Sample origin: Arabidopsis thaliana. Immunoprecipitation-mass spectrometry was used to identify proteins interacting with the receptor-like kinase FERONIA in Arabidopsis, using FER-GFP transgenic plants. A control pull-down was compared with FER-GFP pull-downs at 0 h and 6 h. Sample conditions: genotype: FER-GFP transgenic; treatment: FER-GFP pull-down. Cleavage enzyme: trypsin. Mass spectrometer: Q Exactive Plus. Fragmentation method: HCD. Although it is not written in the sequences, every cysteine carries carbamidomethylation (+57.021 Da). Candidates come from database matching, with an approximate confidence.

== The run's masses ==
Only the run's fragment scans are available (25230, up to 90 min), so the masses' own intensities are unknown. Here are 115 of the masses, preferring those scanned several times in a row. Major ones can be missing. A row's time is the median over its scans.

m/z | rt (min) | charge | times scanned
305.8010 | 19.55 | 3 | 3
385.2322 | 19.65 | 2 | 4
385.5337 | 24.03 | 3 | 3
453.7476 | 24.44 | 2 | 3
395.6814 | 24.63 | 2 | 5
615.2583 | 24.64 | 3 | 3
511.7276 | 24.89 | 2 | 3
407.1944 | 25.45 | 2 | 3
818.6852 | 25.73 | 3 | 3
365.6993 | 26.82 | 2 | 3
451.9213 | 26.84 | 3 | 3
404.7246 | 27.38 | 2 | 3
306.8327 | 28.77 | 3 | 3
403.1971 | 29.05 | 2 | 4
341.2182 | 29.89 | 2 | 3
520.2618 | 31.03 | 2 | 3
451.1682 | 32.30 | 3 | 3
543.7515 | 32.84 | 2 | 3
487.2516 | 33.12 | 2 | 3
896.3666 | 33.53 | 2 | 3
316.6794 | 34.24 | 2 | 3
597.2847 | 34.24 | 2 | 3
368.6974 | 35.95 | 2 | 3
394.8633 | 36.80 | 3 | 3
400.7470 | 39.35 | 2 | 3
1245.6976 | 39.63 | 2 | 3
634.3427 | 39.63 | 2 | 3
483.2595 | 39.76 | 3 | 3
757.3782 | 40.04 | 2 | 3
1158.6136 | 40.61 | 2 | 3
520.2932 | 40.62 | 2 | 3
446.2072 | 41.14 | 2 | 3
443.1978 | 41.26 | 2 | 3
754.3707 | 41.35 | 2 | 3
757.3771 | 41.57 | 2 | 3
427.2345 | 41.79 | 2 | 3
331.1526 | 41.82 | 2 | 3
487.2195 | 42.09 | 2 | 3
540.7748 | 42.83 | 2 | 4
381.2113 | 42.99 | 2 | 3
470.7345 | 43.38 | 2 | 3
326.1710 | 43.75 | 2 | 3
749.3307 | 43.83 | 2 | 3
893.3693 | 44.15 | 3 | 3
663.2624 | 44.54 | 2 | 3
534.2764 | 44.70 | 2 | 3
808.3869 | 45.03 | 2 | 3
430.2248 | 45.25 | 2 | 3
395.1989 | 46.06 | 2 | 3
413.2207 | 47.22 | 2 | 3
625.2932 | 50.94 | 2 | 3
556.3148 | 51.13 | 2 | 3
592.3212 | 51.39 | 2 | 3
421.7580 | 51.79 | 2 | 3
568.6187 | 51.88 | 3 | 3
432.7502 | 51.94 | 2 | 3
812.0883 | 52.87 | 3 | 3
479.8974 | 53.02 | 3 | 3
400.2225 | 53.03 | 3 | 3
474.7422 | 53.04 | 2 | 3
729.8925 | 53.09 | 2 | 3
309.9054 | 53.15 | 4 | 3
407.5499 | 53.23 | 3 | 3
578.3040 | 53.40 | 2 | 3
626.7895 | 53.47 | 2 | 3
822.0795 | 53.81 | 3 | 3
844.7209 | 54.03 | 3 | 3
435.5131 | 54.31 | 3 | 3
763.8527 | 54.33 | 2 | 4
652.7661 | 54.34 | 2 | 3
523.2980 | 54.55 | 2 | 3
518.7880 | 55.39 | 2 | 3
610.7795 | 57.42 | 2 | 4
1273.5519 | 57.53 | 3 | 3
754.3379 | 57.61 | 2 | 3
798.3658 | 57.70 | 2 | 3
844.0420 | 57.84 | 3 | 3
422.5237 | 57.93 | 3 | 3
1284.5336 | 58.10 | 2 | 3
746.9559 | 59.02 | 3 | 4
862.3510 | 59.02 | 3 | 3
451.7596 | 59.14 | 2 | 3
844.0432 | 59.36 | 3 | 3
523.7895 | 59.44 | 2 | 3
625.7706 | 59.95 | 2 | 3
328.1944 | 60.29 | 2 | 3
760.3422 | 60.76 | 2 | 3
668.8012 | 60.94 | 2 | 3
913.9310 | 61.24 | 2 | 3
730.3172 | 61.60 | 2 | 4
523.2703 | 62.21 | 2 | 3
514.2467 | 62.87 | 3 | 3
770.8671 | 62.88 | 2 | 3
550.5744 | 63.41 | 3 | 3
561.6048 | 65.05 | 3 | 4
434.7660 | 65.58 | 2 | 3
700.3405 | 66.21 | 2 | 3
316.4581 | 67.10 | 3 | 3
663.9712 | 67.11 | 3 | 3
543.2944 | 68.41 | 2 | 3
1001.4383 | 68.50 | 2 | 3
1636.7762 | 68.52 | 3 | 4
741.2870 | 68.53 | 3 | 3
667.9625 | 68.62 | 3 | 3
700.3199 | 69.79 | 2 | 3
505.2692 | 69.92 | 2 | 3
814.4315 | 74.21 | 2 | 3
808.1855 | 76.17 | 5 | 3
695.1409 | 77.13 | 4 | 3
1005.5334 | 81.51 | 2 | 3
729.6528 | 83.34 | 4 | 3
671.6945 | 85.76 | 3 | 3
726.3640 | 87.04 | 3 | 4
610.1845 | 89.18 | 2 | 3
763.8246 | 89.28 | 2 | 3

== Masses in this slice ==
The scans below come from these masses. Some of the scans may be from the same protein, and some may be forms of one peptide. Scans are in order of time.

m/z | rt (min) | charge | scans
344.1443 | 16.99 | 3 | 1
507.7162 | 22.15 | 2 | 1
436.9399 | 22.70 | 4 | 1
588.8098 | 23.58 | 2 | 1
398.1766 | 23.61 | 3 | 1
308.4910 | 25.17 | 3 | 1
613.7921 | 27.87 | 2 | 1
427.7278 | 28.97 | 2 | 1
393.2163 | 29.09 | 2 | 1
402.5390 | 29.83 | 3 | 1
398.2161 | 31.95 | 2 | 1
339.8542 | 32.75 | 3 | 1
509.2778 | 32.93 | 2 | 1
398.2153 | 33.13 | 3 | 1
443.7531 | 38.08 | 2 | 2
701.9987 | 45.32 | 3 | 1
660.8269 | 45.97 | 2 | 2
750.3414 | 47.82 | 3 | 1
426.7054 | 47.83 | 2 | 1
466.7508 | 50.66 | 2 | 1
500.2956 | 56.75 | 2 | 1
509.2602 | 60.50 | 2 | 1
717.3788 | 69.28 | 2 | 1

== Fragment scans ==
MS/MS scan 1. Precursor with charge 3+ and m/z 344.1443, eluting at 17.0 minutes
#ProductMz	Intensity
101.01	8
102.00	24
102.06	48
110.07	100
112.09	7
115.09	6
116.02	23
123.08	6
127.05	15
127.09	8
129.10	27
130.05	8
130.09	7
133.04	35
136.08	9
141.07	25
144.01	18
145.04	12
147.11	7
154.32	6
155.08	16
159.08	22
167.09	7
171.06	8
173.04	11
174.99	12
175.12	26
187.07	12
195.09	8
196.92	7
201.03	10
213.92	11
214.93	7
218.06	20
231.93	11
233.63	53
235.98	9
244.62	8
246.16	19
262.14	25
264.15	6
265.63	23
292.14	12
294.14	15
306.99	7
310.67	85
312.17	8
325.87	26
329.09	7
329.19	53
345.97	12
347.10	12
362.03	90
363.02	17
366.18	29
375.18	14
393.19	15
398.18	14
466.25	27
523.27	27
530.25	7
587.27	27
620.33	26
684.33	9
Matched peaks: imm(E) at 102.06 | imm(H) at 110.07 | imm(R-NH3) at 112.09 | a1 at 133.04 | y1 at 175.12 | b2 at 218.06 | y4-CH4SO^2 at 233.63 | y2 at 246.16 | y5-CH4SO^2 at 262.14 | y4^2 at 265.63 | PGH internal at 292.14 | y5^2 at 294.14 | b3-H2O at 329.09 | y3-CH4SO at 329.19 | b3 at 347.10 | y3 at 393.19 | y7-H2O^2 at 398.18 | y4-CH4SO at 466.25 | y5-CH4SO at 523.27 | y4 at 530.25 | y5 at 587.27 | y6-CH4SO at 620.33 | y6 at 684.33
Match: CGEPGHM[Oxidation]AR (very high, 99%)
Protein: Cold shock domain-containing protein 4 (CSP4, Q38896) (or a close relative)

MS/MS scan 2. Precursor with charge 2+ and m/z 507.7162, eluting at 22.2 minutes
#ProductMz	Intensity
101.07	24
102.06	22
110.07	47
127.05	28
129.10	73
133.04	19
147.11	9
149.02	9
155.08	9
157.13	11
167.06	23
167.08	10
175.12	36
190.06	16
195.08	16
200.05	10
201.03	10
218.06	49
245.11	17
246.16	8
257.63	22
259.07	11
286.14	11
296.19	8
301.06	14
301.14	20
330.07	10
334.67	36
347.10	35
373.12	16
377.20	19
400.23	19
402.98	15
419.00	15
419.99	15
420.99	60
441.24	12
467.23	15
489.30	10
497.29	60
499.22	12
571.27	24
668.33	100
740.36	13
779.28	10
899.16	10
Relative to scan 1, the neutral mass is about 15.99 Da lighter. Shared peaks include scan 1's b2, b3, y1 and y2. Moved by the same mass, divided by the ion's charge: that scan's y3 to 377.20, y4^2 to 257.63, y5 to 571.27, y5^2 to 286.14, y6 to 668.33.
Matched peaks: imm(E) at 102.06 | imm(H) at 110.07 | a1 at 133.04 | PG internal at 155.08 | y1 at 175.12 | a2 at 190.06 | b2-H2O at 200.05 | b2 at 218.06 | y2 at 246.16 | y4^2 at 257.63 | y5^2 at 286.14 | y6^2 at 334.67 | b3 at 347.10 | y3 at 377.20 | y5 at 571.27 | y6 at 668.33
Match: CGEPGHMAR (very high, 99%)
Protein: Cold shock domain-containing protein 4 (CSP4, Q38896) (or a close relative)

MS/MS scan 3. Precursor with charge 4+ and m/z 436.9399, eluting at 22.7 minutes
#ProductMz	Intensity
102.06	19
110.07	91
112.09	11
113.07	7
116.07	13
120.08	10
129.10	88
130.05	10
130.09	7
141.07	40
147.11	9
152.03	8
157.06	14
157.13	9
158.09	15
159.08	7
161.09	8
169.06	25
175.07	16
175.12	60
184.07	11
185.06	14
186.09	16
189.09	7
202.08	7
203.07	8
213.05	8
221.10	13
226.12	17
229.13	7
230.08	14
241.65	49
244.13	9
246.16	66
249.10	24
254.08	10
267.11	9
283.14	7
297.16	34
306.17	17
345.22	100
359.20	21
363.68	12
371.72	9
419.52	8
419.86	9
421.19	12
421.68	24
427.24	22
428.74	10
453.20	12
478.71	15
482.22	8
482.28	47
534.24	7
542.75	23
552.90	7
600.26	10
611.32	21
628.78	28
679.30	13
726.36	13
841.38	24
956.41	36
Matched peaks: imm(E) at 102.06 | imm(H) at 110.07 | imm(R-NH3) at 112.09 | TG-H2O internal at 141.07 | a2 at 158.09 | TG internal at 159.08 | ST-CO internal at 161.09 | b2-NH3 at 169.06 | DS-CO internal at 175.07 | y1 at 175.12 | DS-H2O internal at 185.06 | b2 at 186.09 | ST internal at 189.09 | ND-CO internal at 202.08 | DS internal at 203.07 | y2-NH3 at 229.13 | ND internal at 230.08 | y4^2 at 241.65 | DK internal at 244.13 | y2 at 246.16 | EH-H2O internal at 249.10 | EH internal at 267.11 | y5-H2O^2 at 297.16 | y5^2 at 306.17 | y3 at 345.22 | y6^2 at 363.68 | y11^3 at 419.52 | y11^3 iso1 at 419.86 | y7^2 at 421.19 | y12^3 at 453.20 | y8^2 at 478.71 | y13^3 at 482.22 | y4 at 482.28 | y9-NH3^2 at 534.24 | y9^2 at 542.75 | y10^2 at 600.26 | y5 at 611.32 | y11^2 at 628.78 | y12^2 at 679.30 | y6 at 726.36 | y7 at 841.38 | y8 at 956.41
Match: ANDSTGDKDDDEHVAR (very high, 99%)
Protein: TSA1-like protein (NAI2, Q9LSB4)

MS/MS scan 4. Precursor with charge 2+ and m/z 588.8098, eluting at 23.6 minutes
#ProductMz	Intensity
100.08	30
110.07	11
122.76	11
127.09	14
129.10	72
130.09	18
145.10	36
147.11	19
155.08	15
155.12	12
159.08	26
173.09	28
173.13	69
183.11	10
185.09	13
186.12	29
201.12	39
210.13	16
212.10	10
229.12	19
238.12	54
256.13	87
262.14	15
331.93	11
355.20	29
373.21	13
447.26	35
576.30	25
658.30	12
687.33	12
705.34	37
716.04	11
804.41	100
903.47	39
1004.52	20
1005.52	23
Matched peaks: y1-H2O at 129.10 | y1-NH3 at 130.09 | a2 at 145.10 | y1 at 147.11 | b2-H2O at 155.08 | b2 at 173.09 | TV-CO internal at 173.13 | TV-H2O internal at 183.11 | GK internal at 186.12 | TV internal at 201.12 | VE internal at 229.12 | b3-H2O at 256.13 | y2 at 262.14 | b4-H2O at 355.20 | b4 at 373.21 | y4 at 447.26 | y5 at 576.30 | y6-H2O at 687.33 | y6 at 705.34 | y7 at 804.41 | y8 at 903.47 | y9 at 1004.52 | y9 iso1 at 1005.52
Match: ATTVVEEGKDK (very high, 99%)
Protein: ABC transporter G family member 34 (ABCG34, Q7PC87)

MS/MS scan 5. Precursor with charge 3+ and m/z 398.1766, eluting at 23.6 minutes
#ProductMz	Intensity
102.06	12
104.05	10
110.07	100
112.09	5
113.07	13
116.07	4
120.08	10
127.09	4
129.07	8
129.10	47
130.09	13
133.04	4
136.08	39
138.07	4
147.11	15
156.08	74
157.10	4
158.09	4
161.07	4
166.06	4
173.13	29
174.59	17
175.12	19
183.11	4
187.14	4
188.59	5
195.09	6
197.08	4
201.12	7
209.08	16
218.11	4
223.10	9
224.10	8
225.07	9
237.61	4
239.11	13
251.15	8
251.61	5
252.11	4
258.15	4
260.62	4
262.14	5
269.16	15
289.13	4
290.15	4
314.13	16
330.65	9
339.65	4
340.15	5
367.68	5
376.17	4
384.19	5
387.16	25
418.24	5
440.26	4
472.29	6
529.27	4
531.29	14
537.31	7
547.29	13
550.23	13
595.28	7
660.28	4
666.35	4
Matched peaks: imm(M) at 104.05 | imm(H) at 110.07 | y1-H2O at 138.07 | y1 at 156.08 | b3^2 at 188.59 | b2 at 239.11 | y2-H2O at 251.15 | b5-H2O^2 at 251.61 | b5^2 at 260.62 | y2 at 269.16 | b6^2 at 289.13 | b7-H2O^2 at 330.65 | b7^2 at 339.65 | b3 at 376.17 | y3 at 384.19 | b7-H2O at 660.28
Match: HTHSGGTMDLH (very high, 99%)
Protein: Coatomer subunit epsilon-1 (At1g30630, Q9SA78)

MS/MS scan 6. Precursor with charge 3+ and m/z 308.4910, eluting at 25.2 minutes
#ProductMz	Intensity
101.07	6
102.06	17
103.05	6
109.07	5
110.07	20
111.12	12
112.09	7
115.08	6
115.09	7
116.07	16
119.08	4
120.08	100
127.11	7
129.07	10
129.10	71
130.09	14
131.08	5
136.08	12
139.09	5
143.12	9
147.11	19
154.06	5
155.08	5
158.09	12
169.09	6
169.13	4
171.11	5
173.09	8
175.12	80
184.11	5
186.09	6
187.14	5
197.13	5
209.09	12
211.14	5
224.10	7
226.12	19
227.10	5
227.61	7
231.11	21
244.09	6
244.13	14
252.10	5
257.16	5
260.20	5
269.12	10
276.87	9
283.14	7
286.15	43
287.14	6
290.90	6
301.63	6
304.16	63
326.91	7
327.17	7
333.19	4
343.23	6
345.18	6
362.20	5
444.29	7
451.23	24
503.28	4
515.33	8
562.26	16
Matched peaks: imm(Q) at 101.07 | imm(E) at 102.06 | imm(R-NH3) at 112.09 | imm(F) at 120.08 | y1-NH3 at 158.09 | b3^2 at 173.09 | y1 at 175.12 | y3^2 at 226.12 | b2-NH3 at 227.10 | b2 at 244.13 | y2-H2O at 286.15 | y2-NH3 at 287.14 | y2 at 304.16 | b3-H2O at 327.17 | b3 at 345.18 | y3 at 451.23 | y4-NH3 at 562.26
Match: DKTQFER (high, 90%)
Protein: Rhodanese-like domain-containing protein 9, chloroplastic (STR9, O48529)

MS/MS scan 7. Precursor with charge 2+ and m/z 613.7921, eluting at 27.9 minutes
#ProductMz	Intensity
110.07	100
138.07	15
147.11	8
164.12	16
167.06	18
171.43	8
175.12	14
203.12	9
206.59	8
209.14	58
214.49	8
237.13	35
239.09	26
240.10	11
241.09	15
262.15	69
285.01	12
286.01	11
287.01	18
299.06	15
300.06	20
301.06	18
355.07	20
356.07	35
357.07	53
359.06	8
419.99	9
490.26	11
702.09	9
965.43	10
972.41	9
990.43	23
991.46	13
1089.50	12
Matched peaks: imm(H) at 110.07 | y1 at 175.12 | a2 at 209.14 | b2 at 237.13 | y2 at 262.15 | y4 at 490.26 | b8 at 965.43 | y8 at 990.43 | y9 at 1089.50
Match: HVEQQDIDSR (very high, 99%)
Protein: Sugar transporter ERD6-like 14 (At4g04750, Q8GXK5)

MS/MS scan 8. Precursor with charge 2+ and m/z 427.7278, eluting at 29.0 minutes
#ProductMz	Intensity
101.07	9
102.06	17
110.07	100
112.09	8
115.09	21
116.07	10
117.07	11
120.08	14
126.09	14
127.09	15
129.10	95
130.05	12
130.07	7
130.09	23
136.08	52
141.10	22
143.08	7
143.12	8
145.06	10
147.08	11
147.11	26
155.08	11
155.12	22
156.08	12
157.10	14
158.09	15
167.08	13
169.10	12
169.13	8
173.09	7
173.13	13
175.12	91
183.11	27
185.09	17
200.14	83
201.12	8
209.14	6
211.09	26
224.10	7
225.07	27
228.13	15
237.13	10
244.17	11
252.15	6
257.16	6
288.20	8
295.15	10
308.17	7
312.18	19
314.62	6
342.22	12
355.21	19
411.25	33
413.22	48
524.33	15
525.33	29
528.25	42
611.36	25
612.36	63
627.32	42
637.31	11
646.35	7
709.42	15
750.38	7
Matched peaks: imm(H) at 110.07 | imm(R-NH3) at 112.09 | y1-NH3 at 158.09 | y1 at 175.12 | a2 at 200.14 | b2 at 228.13 | y2-NH3 at 295.15 | y2 at 312.18 | y3 at 413.22 | y4 at 528.25 | y5 at 627.32
Match: NLVDTHR (very high, 98%)
Protein: TSA1-like protein (NAI2, Q9LSB4)

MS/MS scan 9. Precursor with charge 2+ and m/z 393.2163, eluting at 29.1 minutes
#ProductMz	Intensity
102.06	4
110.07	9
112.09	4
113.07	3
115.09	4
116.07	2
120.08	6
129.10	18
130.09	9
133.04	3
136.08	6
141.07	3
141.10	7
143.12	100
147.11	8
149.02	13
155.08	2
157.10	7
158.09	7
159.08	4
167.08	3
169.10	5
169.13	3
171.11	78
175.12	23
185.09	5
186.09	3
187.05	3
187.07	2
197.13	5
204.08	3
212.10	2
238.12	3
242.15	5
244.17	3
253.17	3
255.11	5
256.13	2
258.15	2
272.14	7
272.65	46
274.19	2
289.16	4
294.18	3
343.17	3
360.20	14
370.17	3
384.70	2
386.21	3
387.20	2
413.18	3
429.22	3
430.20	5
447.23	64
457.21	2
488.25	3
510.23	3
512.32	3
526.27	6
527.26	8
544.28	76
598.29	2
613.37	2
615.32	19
Matched peaks: imm(R-NH3) at 112.09 | SA-H2O internal at 141.07 | AP-CO internal at 141.10 | a2 at 143.12 | PS-CO internal at 157.10 | y1-NH3 at 158.09 | SA internal at 159.08 | PS-H2O internal at 167.08 | AP internal at 169.10 | b2 at 171.11 | y1 at 175.12 | PS internal at 185.09 | AN internal at 186.09 | APS-H2O internal at 238.12 | b3 at 242.15 | APS internal at 256.13 | y2-NH3 at 272.14 | y5^2 at 272.65 | y2 at 289.16 | y3-NH3 at 343.17 | y3 at 360.20 | PSAN internal at 370.17 | precursor-NH3^2 at 384.70 | y4-H2O at 429.22 | y4-NH3 at 430.20 | y4 at 447.23 | y5-H2O at 526.27 | y5-NH3 at 527.26 | y5 at 544.28 | y6-NH3 at 598.29 | y6 at 615.32
Match: GLAPSANR (very high, 99%)
Protein: Photosystem I reaction center subunit psaK, chloroplastic (PSAK, Q9SUI5)

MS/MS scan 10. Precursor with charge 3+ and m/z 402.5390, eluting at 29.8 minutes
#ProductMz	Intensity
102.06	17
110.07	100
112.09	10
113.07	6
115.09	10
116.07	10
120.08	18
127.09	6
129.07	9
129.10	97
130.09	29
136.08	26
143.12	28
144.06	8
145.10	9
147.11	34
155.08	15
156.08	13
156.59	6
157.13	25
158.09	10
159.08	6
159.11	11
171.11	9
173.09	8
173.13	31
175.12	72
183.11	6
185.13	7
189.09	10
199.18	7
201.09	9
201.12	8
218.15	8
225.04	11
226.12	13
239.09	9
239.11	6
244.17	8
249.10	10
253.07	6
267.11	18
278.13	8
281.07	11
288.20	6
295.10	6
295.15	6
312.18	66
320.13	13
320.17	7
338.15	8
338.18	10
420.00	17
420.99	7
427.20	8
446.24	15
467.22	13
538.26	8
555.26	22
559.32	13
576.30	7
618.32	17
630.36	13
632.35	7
Matched peaks: imm(E) at 102.06 | imm(H) at 110.07 | imm(R-NH3) at 112.09 | y2^2 at 156.59 | y1-NH3 at 158.09 | a2 at 173.13 | y1 at 175.12 | b2-H2O at 183.11 | b2 at 201.12 | y5^2 at 278.13 | y2-NH3 at 295.15 | y2 at 312.18 | HEA-H2O internal at 320.13 | b3-H2O at 320.17 | HEA internal at 338.15 | b3 at 338.18 | y3 at 427.20 | b4 at 467.22 | b5 at 538.26 | y5 at 555.26
Match: SIHEAIGADHR (very high, 99%)
Protein: Dihydroorotate dehydrogenase (quinone), mitochondrial (PYRD, P32746)

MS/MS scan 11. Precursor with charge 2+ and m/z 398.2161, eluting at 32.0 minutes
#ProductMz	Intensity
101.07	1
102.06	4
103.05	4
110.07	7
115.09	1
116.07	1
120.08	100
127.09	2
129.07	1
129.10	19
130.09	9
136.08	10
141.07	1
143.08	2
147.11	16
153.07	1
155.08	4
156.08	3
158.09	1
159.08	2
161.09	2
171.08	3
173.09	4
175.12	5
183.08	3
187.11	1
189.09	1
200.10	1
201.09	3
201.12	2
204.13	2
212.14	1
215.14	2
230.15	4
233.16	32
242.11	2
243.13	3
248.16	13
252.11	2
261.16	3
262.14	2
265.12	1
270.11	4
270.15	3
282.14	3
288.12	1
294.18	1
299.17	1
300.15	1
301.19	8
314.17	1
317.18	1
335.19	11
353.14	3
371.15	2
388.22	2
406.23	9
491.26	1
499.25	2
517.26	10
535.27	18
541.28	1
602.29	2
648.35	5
Matched peaks: imm(E) at 102.06 | imm(F) at 120.08 | y1-H2O at 129.10 | y1-NH3 at 130.09 | AS-H2O internal at 141.07 | y1 at 147.11 | AS internal at 159.08 | ST-CO internal at 161.09 | ST-H2O internal at 171.08 | EA-CO internal at 173.09 | EA-H2O internal at 183.08 | ST internal at 189.09 | EA internal at 201.09 | IE-CO internal at 215.14 | y2-H2O at 230.15 | a2 at 233.16 | IE internal at 243.13 | y2 at 248.16 | b2 at 261.16 | EAS-H2O internal at 270.11 | EAS internal at 288.12 | IEA internal at 314.17 | y3-H2O at 317.18 | y3 at 335.19 | y4-H2O at 388.22 | y4 at 406.23 | y5-H2O at 517.26 | y5 at 535.27 | y6 at 648.35
Match: FIEASTK (high, 95%)
Protein: Protein AIG2 B (AIG2B, Q9MBH2)

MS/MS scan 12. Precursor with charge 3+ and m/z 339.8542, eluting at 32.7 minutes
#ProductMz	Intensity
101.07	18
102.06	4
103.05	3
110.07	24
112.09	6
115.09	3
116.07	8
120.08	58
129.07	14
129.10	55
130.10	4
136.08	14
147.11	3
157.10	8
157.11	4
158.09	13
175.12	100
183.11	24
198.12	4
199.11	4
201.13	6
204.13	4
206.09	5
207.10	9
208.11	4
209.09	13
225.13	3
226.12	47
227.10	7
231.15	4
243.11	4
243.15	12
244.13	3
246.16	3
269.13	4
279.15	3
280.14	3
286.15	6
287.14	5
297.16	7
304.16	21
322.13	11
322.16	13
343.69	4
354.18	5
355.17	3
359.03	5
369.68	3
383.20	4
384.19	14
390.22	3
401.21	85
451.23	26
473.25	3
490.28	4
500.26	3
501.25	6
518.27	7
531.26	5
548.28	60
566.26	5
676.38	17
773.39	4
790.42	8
Matched peaks: GA-CO internal at 101.07 | imm(E) at 102.06 | imm(R-NH3) at 112.09 | imm(F) at 120.08 | GA internal at 129.07 | a2 at 129.10 | b2 at 157.10 | y1-H2O at 157.11 | y1-NH3 at 158.09 | y1 at 175.12 | PE-CO internal at 199.11 | PE-H2O internal at 209.09 | PE internal at 227.10 | GAN internal at 243.11 | NK internal at 243.15 | y2-H2O at 286.15 | y2-NH3 at 287.14 | y2 at 304.16 | y3-H2O at 383.20 | y3-NH3 at 384.19 | NKF internal at 390.22 | y3 at 401.21 | y8-NH3^2 at 451.23 | y4-NH3 at 531.26 | y4 at 548.28 | y5 at 676.38 | y6-NH3 at 773.39 | y6 at 790.42
Match: VGANKFPER (very high, 99%)
Protein: Aquaporin PIP1-1 (PIP1-1, P61837) (or a close relative)

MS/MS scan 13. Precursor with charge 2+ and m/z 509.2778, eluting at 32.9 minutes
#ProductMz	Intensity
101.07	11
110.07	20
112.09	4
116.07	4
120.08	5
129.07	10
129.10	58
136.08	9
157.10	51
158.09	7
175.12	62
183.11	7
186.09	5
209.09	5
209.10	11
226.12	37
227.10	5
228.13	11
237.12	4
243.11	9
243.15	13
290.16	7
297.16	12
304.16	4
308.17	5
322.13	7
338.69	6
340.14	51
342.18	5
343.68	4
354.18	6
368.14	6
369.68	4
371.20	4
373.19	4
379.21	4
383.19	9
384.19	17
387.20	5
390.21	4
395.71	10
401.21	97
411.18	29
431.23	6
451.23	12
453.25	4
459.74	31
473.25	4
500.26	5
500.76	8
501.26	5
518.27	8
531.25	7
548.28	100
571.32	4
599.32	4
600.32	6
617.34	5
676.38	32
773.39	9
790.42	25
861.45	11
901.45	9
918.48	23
Same neutral mass as scan 12, in a different charge state and at about the same time. Recurring here: scan 12's b2, y1, y2, y3, y4, y5 and y6.
Matched peaks: GA-CO internal at 101.07 | imm(R-NH3) at 112.09 | imm(F) at 120.08 | GA internal at 129.07 | a2 at 129.10 | b2 at 157.10 | y1-NH3 at 158.09 | y1 at 175.12 | AN internal at 186.09 | PE internal at 227.10 | b3 at 228.13 | GAN internal at 243.11 | NK internal at 243.15 | y2 at 304.16 | y5^2 at 338.69 | b4 at 342.18 | GANK internal at 371.20 | y3-NH3 at 384.19 | y6-NH3^2 at 387.20 | NKF internal at 390.21 | y6^2 at 395.71 | y3 at 401.21 | y7^2 at 431.23 | y8-NH3^2 at 451.23 | b5-NH3 at 453.25 | y8^2 at 459.74 | precursor-NH3^2 at 500.76 | y4-NH3 at 531.25 | y4 at 548.28 | b6-H2O at 599.32 | b6-NH3 at 600.32 | b6 at 617.34 | y5 at 676.38 | y6-NH3 at 773.39 | y6 at 790.42 | y7 at 861.45 | y8-NH3 at 901.45 | y8 at 918.48
Match: VGANKFPER (very high, 99%)
Protein: Aquaporin PIP1-1 (PIP1-1, P61837) (or a close relative)

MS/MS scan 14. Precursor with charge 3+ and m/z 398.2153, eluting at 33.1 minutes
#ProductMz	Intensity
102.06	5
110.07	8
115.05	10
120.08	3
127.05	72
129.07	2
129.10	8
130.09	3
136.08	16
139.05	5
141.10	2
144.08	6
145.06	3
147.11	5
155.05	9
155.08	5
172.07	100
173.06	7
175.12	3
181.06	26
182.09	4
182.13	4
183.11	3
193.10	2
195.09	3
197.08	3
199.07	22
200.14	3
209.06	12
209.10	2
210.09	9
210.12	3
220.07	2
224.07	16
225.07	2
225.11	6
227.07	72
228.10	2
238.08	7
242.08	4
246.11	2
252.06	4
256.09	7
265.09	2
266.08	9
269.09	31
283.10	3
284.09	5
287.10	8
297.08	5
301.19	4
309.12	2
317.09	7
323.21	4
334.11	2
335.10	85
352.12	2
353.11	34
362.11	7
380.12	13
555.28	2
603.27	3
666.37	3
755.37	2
Matched peaks: imm(E) at 102.06 | imm(H) at 110.07 | y1-H2O at 129.10 | y1-NH3 at 130.09 | y1 at 147.11 | a2 at 200.14 | b2-H2O at 210.12 | b3-H2O at 323.21 | y5 at 555.28 | y7 at 755.37
Match: QVIPAEEHAAK (high, 90%)
Protein: Carboxyvinyl-carboxyphosphonate phosphorylmutase, chloroplastic (At1g77060, O49290)

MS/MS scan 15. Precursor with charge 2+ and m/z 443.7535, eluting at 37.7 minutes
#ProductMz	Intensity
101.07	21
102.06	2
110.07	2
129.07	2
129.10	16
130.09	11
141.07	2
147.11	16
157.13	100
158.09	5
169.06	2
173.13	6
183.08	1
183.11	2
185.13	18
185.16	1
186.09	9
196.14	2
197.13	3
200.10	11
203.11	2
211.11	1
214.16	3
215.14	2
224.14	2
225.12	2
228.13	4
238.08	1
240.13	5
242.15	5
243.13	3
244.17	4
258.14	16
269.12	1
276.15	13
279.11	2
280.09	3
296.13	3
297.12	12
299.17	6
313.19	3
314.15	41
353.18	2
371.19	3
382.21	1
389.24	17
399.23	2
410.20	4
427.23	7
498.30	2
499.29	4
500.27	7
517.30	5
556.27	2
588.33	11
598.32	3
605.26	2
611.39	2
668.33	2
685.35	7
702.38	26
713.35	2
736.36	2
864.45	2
Matched peaks: imm(Q) at 101.07 | imm(E) at 102.06 | y1-H2O at 129.10 | y1-NH3 at 130.09 | y1 at 147.11 | a2 at 157.13 | NA-CO internal at 158.09 | b2 at 185.13 | NA internal at 186.09 | AQ internal at 200.10 | QI-CO internal at 214.16 | IE-CO internal at 215.14 | IE-H2O internal at 225.12 | LN internal at 228.13 | QI internal at 242.15 | IE internal at 243.13 | y2-H2O at 258.14 | y2 at 276.15 | b3 at 299.17 | AQI internal at 313.19 | NAQ internal at 314.15 | b4-NH3 at 353.18 | QIE internal at 371.19 | y3 at 389.24 | y7-H2O^2 at 399.23 | LNAQ internal at 427.23 | y4-H2O at 499.29 | y4-NH3 at 500.27 | y4 at 517.30 | y5 at 588.33 | y6-NH3 at 685.35 | y6 at 702.38
Match: ALNAQIEK (very high, 99%)
Protein: Photosystem I reaction center subunit III, chloroplastic (PSAF, Q9SHE8)

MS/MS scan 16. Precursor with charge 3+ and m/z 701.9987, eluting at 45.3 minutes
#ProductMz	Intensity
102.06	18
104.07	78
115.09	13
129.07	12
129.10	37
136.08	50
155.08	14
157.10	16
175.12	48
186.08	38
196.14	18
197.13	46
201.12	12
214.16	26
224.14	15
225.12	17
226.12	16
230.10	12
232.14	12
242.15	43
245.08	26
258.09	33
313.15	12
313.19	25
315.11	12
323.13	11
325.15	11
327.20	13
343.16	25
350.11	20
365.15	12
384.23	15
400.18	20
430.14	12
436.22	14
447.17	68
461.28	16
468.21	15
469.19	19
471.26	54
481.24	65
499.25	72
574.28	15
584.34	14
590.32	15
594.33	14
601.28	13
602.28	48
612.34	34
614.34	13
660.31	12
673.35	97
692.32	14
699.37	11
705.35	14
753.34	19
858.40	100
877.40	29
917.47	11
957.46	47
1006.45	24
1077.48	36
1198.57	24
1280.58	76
Matched peaks: imm(E) at 102.06 | y1 at 175.12 | a2 at 214.16 | b2-H2O at 224.14 | b2-NH3 at 225.12 | b2 at 242.15 | y4 at 461.28 | b4-H2O at 468.21 | b4-NH3 at 469.19 | y5 at 590.32 | y12^2 at 660.31 | y6 at 705.35 | y14^2 at 753.34 | y16-H2O^2 at 858.40 | y8 at 877.40 | y9 at 1006.45 | y10 at 1077.48
Match: QLEDIADNKAEGDDESAKR (very high, 99%)
Protein: TSA1-like protein (NAI2, Q9LSB4)

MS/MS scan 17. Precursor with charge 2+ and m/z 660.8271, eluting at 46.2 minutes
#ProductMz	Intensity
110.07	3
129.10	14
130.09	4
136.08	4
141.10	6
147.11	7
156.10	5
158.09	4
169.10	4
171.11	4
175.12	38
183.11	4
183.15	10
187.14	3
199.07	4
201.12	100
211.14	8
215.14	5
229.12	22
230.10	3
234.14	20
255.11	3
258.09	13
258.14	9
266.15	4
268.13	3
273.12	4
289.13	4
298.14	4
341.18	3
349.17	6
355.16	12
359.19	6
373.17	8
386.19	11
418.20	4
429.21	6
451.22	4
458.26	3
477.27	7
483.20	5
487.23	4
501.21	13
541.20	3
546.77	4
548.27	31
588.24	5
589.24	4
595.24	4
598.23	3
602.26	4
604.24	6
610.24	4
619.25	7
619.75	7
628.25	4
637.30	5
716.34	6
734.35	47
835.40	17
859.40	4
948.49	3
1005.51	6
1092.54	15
Matched peaks: y1-H2O at 129.10 | y1-NH3 at 130.09 | y1 at 147.11 | GL internal at 171.11 | LT-CO internal at 187.14 | a2 at 201.12 | LT internal at 215.14 | b2 at 229.12 | PC-CO internal at 230.10 | y2 at 234.14 | PC internal at 258.09 | ISG internal at 258.14 | CK internal at 289.13 | b3-H2O at 298.14 | y3 at 349.17 | b4-H2O at 355.16 | SGLT internal at 359.19 | b4 at 373.17 | PCK internal at 386.19 | y7^2 at 418.20 | y4 at 477.27 | PCKD internal at 501.21 | y10^2 at 546.77 | PCKDS internal at 588.24 | y5 at 637.30 | y6-H2O at 716.34 | y6 at 734.35 | y7 at 835.40 | y8 at 948.49 | y9 at 1005.51 | y10 at 1092.54
Match: DISGLTPCKDSK (very high, 99%)
Protein: Photosystem I reaction center subunit III, chloroplastic (PSAF, Q9SHE8)

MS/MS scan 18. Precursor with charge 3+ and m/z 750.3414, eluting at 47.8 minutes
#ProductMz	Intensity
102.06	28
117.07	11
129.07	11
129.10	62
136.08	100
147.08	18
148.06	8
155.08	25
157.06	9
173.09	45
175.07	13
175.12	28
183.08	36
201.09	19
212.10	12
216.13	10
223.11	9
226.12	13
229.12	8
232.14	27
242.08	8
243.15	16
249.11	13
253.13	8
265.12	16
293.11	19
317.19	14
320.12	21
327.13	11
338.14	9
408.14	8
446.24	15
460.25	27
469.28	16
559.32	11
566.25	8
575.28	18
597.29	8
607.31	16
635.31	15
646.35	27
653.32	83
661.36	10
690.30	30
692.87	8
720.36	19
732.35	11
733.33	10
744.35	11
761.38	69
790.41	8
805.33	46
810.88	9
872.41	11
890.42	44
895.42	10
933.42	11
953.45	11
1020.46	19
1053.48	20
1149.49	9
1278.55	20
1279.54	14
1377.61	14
Matched peaks: a1 at 102.06 | a2 at 173.09 | y1 at 175.12 | b2-H2O at 183.08 | b2 at 201.09 | y3 at 317.19 | b4-H2O at 327.13 | y4 at 446.24 | y10-H2O^2 at 566.25 | y5 at 575.28 | y6 at 690.30 | precursor-H2O^3 at 744.35 | y7 at 805.33 | b9 at 872.41 | y16^2 at 895.42 | y8 at 933.42 | b10-H2O at 953.45 | y9 at 1020.46 | y10 at 1149.49 | y11 at 1278.55 | y12 at 1377.61
Match: EAGSDGINKVEESKDDEEAAR (very high, 99%)
Protein: TSA1-like protein (NAI2, Q9LSB4)

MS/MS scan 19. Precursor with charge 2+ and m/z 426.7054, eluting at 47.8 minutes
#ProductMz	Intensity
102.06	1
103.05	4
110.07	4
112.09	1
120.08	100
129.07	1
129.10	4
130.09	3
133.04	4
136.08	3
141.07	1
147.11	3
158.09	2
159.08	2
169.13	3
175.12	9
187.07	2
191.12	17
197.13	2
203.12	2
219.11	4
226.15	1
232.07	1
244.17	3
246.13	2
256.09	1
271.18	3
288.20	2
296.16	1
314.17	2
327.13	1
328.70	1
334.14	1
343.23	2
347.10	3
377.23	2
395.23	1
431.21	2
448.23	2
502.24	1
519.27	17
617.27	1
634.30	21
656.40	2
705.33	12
Matched peaks: imm(R-NH3) at 112.09 | imm(F) at 120.08 | imm(C(cam)) at 133.04 | y1-NH3 at 158.09 | AD-CO internal at 159.08 | y1 at 175.12 | AD internal at 187.07 | a2 at 191.12 | b2 at 219.11 | AC internal at 232.07 | y2-NH3 at 271.18 | y2 at 288.20 | b3 at 334.14 | DAC internal at 347.10 | y3-NH3 at 431.21 | y3 at 448.23 | y4-NH3 at 502.24 | y4 at 519.27 | y5-NH3 at 617.27 | y5 at 634.30 | y6 at 705.33
Match: FADACLR (very high, 99%)
Protein: Malate dehydrogenase 2, peroxisomal (PMDH2, Q9ZP05) (or a close relative)

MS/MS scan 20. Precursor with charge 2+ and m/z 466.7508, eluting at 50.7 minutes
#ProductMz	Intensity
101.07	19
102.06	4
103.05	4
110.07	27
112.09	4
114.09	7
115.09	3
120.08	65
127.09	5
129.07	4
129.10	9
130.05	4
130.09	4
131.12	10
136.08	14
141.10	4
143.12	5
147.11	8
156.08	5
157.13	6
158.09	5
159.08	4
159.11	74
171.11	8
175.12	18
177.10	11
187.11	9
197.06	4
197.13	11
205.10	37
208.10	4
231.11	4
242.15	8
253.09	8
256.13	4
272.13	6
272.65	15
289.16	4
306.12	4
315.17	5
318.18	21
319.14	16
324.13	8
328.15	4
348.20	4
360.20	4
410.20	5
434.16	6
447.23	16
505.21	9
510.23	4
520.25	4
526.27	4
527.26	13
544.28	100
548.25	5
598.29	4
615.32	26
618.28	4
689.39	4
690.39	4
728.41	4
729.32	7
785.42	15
Against scan 9, this peptide measures about 147.07 Da heavier. Shared peaks include scan 9's y1, y2, y3, y4, y5, y5^2 and y6. Moved by the same mass: scan 9's b2 to 318.18 (b3 here).
Matched peaks: imm(R-NH3) at 112.09 | imm(F) at 120.08 | GL-CO internal at 143.12 | y1-NH3 at 158.09 | SA internal at 159.08 | GL internal at 171.11 | y1 at 175.12 | a2 at 177.10 | b2 at 205.10 | GLA internal at 242.15 | APS internal at 256.13 | y2-NH3 at 272.13 | y5^2 at 272.65 | y2 at 289.16 | b3 at 318.18 | y3 at 360.20 | y4 at 447.23 | y5-H2O at 526.27 | y5-NH3 at 527.26 | y5 at 544.28 | y6-NH3 at 598.29 | y6 at 615.32 | y7 at 728.41 | y8 at 785.42
Match: FGLAPSANR (very high, 99%)
Protein: Photosystem I reaction center subunit psaK, chloroplastic (PSAK, Q9SUI5)

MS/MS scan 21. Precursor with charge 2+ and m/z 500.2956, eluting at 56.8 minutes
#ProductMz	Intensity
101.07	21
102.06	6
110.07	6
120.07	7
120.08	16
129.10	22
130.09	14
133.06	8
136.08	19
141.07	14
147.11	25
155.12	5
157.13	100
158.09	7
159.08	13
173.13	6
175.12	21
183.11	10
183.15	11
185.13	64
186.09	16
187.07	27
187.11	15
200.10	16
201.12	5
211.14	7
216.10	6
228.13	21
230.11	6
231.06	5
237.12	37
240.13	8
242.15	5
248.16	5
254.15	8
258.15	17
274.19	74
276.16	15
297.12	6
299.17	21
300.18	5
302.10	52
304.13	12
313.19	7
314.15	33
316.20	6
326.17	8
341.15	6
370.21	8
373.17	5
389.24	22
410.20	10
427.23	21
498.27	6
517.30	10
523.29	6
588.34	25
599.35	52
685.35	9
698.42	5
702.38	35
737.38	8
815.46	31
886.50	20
Relative to scan 15, the neutral mass is about 113.08 Da heavier. The peaks in common include that scan's y1, y2, y3, y4, y5 and y6.
Matched peaks: imm(Q) at 101.07 | imm(E) at 102.06 | y1-H2O at 129.10 | y1-NH3 at 130.09 | y1 at 147.11 | a2 at 157.13 | b2 at 185.13 | y2-H2O at 258.15 | y2 at 276.16 | ALN internal at 299.17 | AQI internal at 313.19 | NAQ internal at 314.15 | ALNA internal at 370.21 | y3 at 389.24 | LNAQ internal at 427.23 | y4 at 517.30 | y5 at 588.34 | y6-NH3 at 685.35 | y6 at 702.38 | y7 at 815.46 | y8 at 886.50
Match: LALNAQIEK (very high, 99%)
Protein: Photosystem I reaction center subunit III, chloroplastic (PSAF, Q9SHE8)

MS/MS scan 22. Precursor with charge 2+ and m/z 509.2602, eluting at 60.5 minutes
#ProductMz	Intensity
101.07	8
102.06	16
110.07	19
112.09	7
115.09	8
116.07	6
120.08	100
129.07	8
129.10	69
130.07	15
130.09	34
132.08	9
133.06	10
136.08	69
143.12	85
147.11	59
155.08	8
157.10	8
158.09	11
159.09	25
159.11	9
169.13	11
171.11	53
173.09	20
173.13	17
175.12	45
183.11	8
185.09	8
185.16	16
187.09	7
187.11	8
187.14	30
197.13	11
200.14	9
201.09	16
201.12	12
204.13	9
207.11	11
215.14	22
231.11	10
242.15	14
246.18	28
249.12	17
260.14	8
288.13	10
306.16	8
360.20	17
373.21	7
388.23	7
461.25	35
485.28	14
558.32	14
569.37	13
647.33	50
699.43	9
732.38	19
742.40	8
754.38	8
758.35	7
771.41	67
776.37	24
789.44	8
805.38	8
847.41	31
Matched peaks: imm(Q) at 101.07 | imm(E) at 102.06 | imm(R-NH3) at 112.09 | a2 at 143.12 | y1-NH3 at 158.09 | imm(W) at 159.09 | b2 at 171.11 | y1 at 175.12 | b3 at 242.15 | y3 at 360.20 | y4 at 461.25 | y5 at 647.33 | y6 at 776.37 | y7 at 847.41
Match: GLAEWTGQR (very high, 99%)
Protein: Glutaredoxin-C2 (GRXC2, Q9FNE2)

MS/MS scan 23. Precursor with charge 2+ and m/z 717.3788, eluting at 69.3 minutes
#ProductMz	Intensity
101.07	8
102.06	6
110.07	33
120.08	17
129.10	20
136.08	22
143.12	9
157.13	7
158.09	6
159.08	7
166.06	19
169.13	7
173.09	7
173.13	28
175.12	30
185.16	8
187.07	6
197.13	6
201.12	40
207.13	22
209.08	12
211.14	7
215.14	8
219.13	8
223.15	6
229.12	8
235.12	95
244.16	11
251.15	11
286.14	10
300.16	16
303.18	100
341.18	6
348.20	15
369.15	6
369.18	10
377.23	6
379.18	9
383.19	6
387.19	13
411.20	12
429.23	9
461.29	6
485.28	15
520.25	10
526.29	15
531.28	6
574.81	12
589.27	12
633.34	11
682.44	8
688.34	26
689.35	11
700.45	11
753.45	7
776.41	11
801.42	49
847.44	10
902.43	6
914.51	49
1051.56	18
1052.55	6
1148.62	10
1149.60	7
Matched peaks: imm(Q) at 101.07 | imm(H) at 110.07 | y1-NH3 at 158.09 | y1 at 175.12 | b3 at 286.14 | y2 at 303.18 | LPH internal at 348.20 | b4 at 383.19 | LPHL internal at 461.29 | b5 at 520.25 | y9^2 at 526.29 | y10^2 at 574.81 | y5 at 589.27 | b6 at 633.34 | y6 at 688.34 | y7 at 801.42 | y8 at 914.51 | y9 at 1051.56 | y10 at 1148.62
Match: DGLPHLIVNGDQR (very high, 99%)
Protein: Photosystem I reaction center subunit III, chloroplastic (PSAF, Q9SHE8)

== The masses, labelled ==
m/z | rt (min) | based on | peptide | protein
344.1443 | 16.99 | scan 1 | CGEPGHM[Oxidation]AR | CSP4 (or a close relative)
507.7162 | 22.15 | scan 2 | CGEPGHMAR | CSP4 (or a close relative)
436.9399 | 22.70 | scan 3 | ANDSTGDKDDDEHVAR | NAI2
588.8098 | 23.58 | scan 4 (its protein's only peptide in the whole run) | ATTVVEEGKDK | ABCG34 (rests on one peptide)
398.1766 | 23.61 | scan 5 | HTHSGGTMDLH | At1g30630
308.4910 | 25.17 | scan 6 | DKTQFER | STR9
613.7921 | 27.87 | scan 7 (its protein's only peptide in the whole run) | HVEQQDIDSR | At4g04750 (rests on one peptide)
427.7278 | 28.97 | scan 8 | NLVDTHR | NAI2
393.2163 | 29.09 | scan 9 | GLAPSANR | PSAK
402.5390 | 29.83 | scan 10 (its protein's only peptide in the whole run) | SIHEAIGADHR | PYRD (rests on one peptide)
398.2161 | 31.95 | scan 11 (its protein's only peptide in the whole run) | FIEASTK | AIG2B (rests on one peptide)
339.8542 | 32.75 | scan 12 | VGANKFPER | PIP1-1 (or a close relative)
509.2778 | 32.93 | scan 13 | VGANKFPER | PIP1-1 (or a close relative)
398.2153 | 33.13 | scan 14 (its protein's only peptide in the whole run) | QVIPAEEHAAK | At1g77060 (rests on one peptide)
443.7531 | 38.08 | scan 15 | ALNAQIEK | PSAF
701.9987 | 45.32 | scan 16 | QLEDIADNKAEGDDESAKR | NAI2
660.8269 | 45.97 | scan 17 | DISGLTPCKDSK | PSAF
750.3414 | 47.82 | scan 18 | EAGSDGINKVEESKDDEEAAR | NAI2
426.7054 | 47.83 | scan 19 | FADACLR | PMDH2 (or a close relative)
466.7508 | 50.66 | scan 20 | FGLAPSANR | PSAK
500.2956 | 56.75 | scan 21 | LALNAQIEK | PSAF
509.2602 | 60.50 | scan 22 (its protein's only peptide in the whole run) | GLAEWTGQR | GRXC2 (rests on one peptide)
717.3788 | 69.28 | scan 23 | DGLPHLIVNGDQR | PSAF

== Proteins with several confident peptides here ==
- Scans 3, 8, 16 and 18: 4 peptides of TSA1-like protein (NAI2, Q9LSB4). These scans cover residues 127-147, 322-340, 401-416 and 550-556 of its 772 residues.
- Scans 9 and 20: 2 peptides of Photosystem I reaction center subunit psaK, chloroplastic (PSAK, Q9SUI5). These scans cover residues 70-78 of its 130 residues.
- Scans 15, 17, 21 and 23: 4 peptides of Photosystem I reaction center subunit III, chloroplastic (PSAF, Q9SHE8). These scans cover residues 68-79, 107-115 and 133-145 of its 221 residues.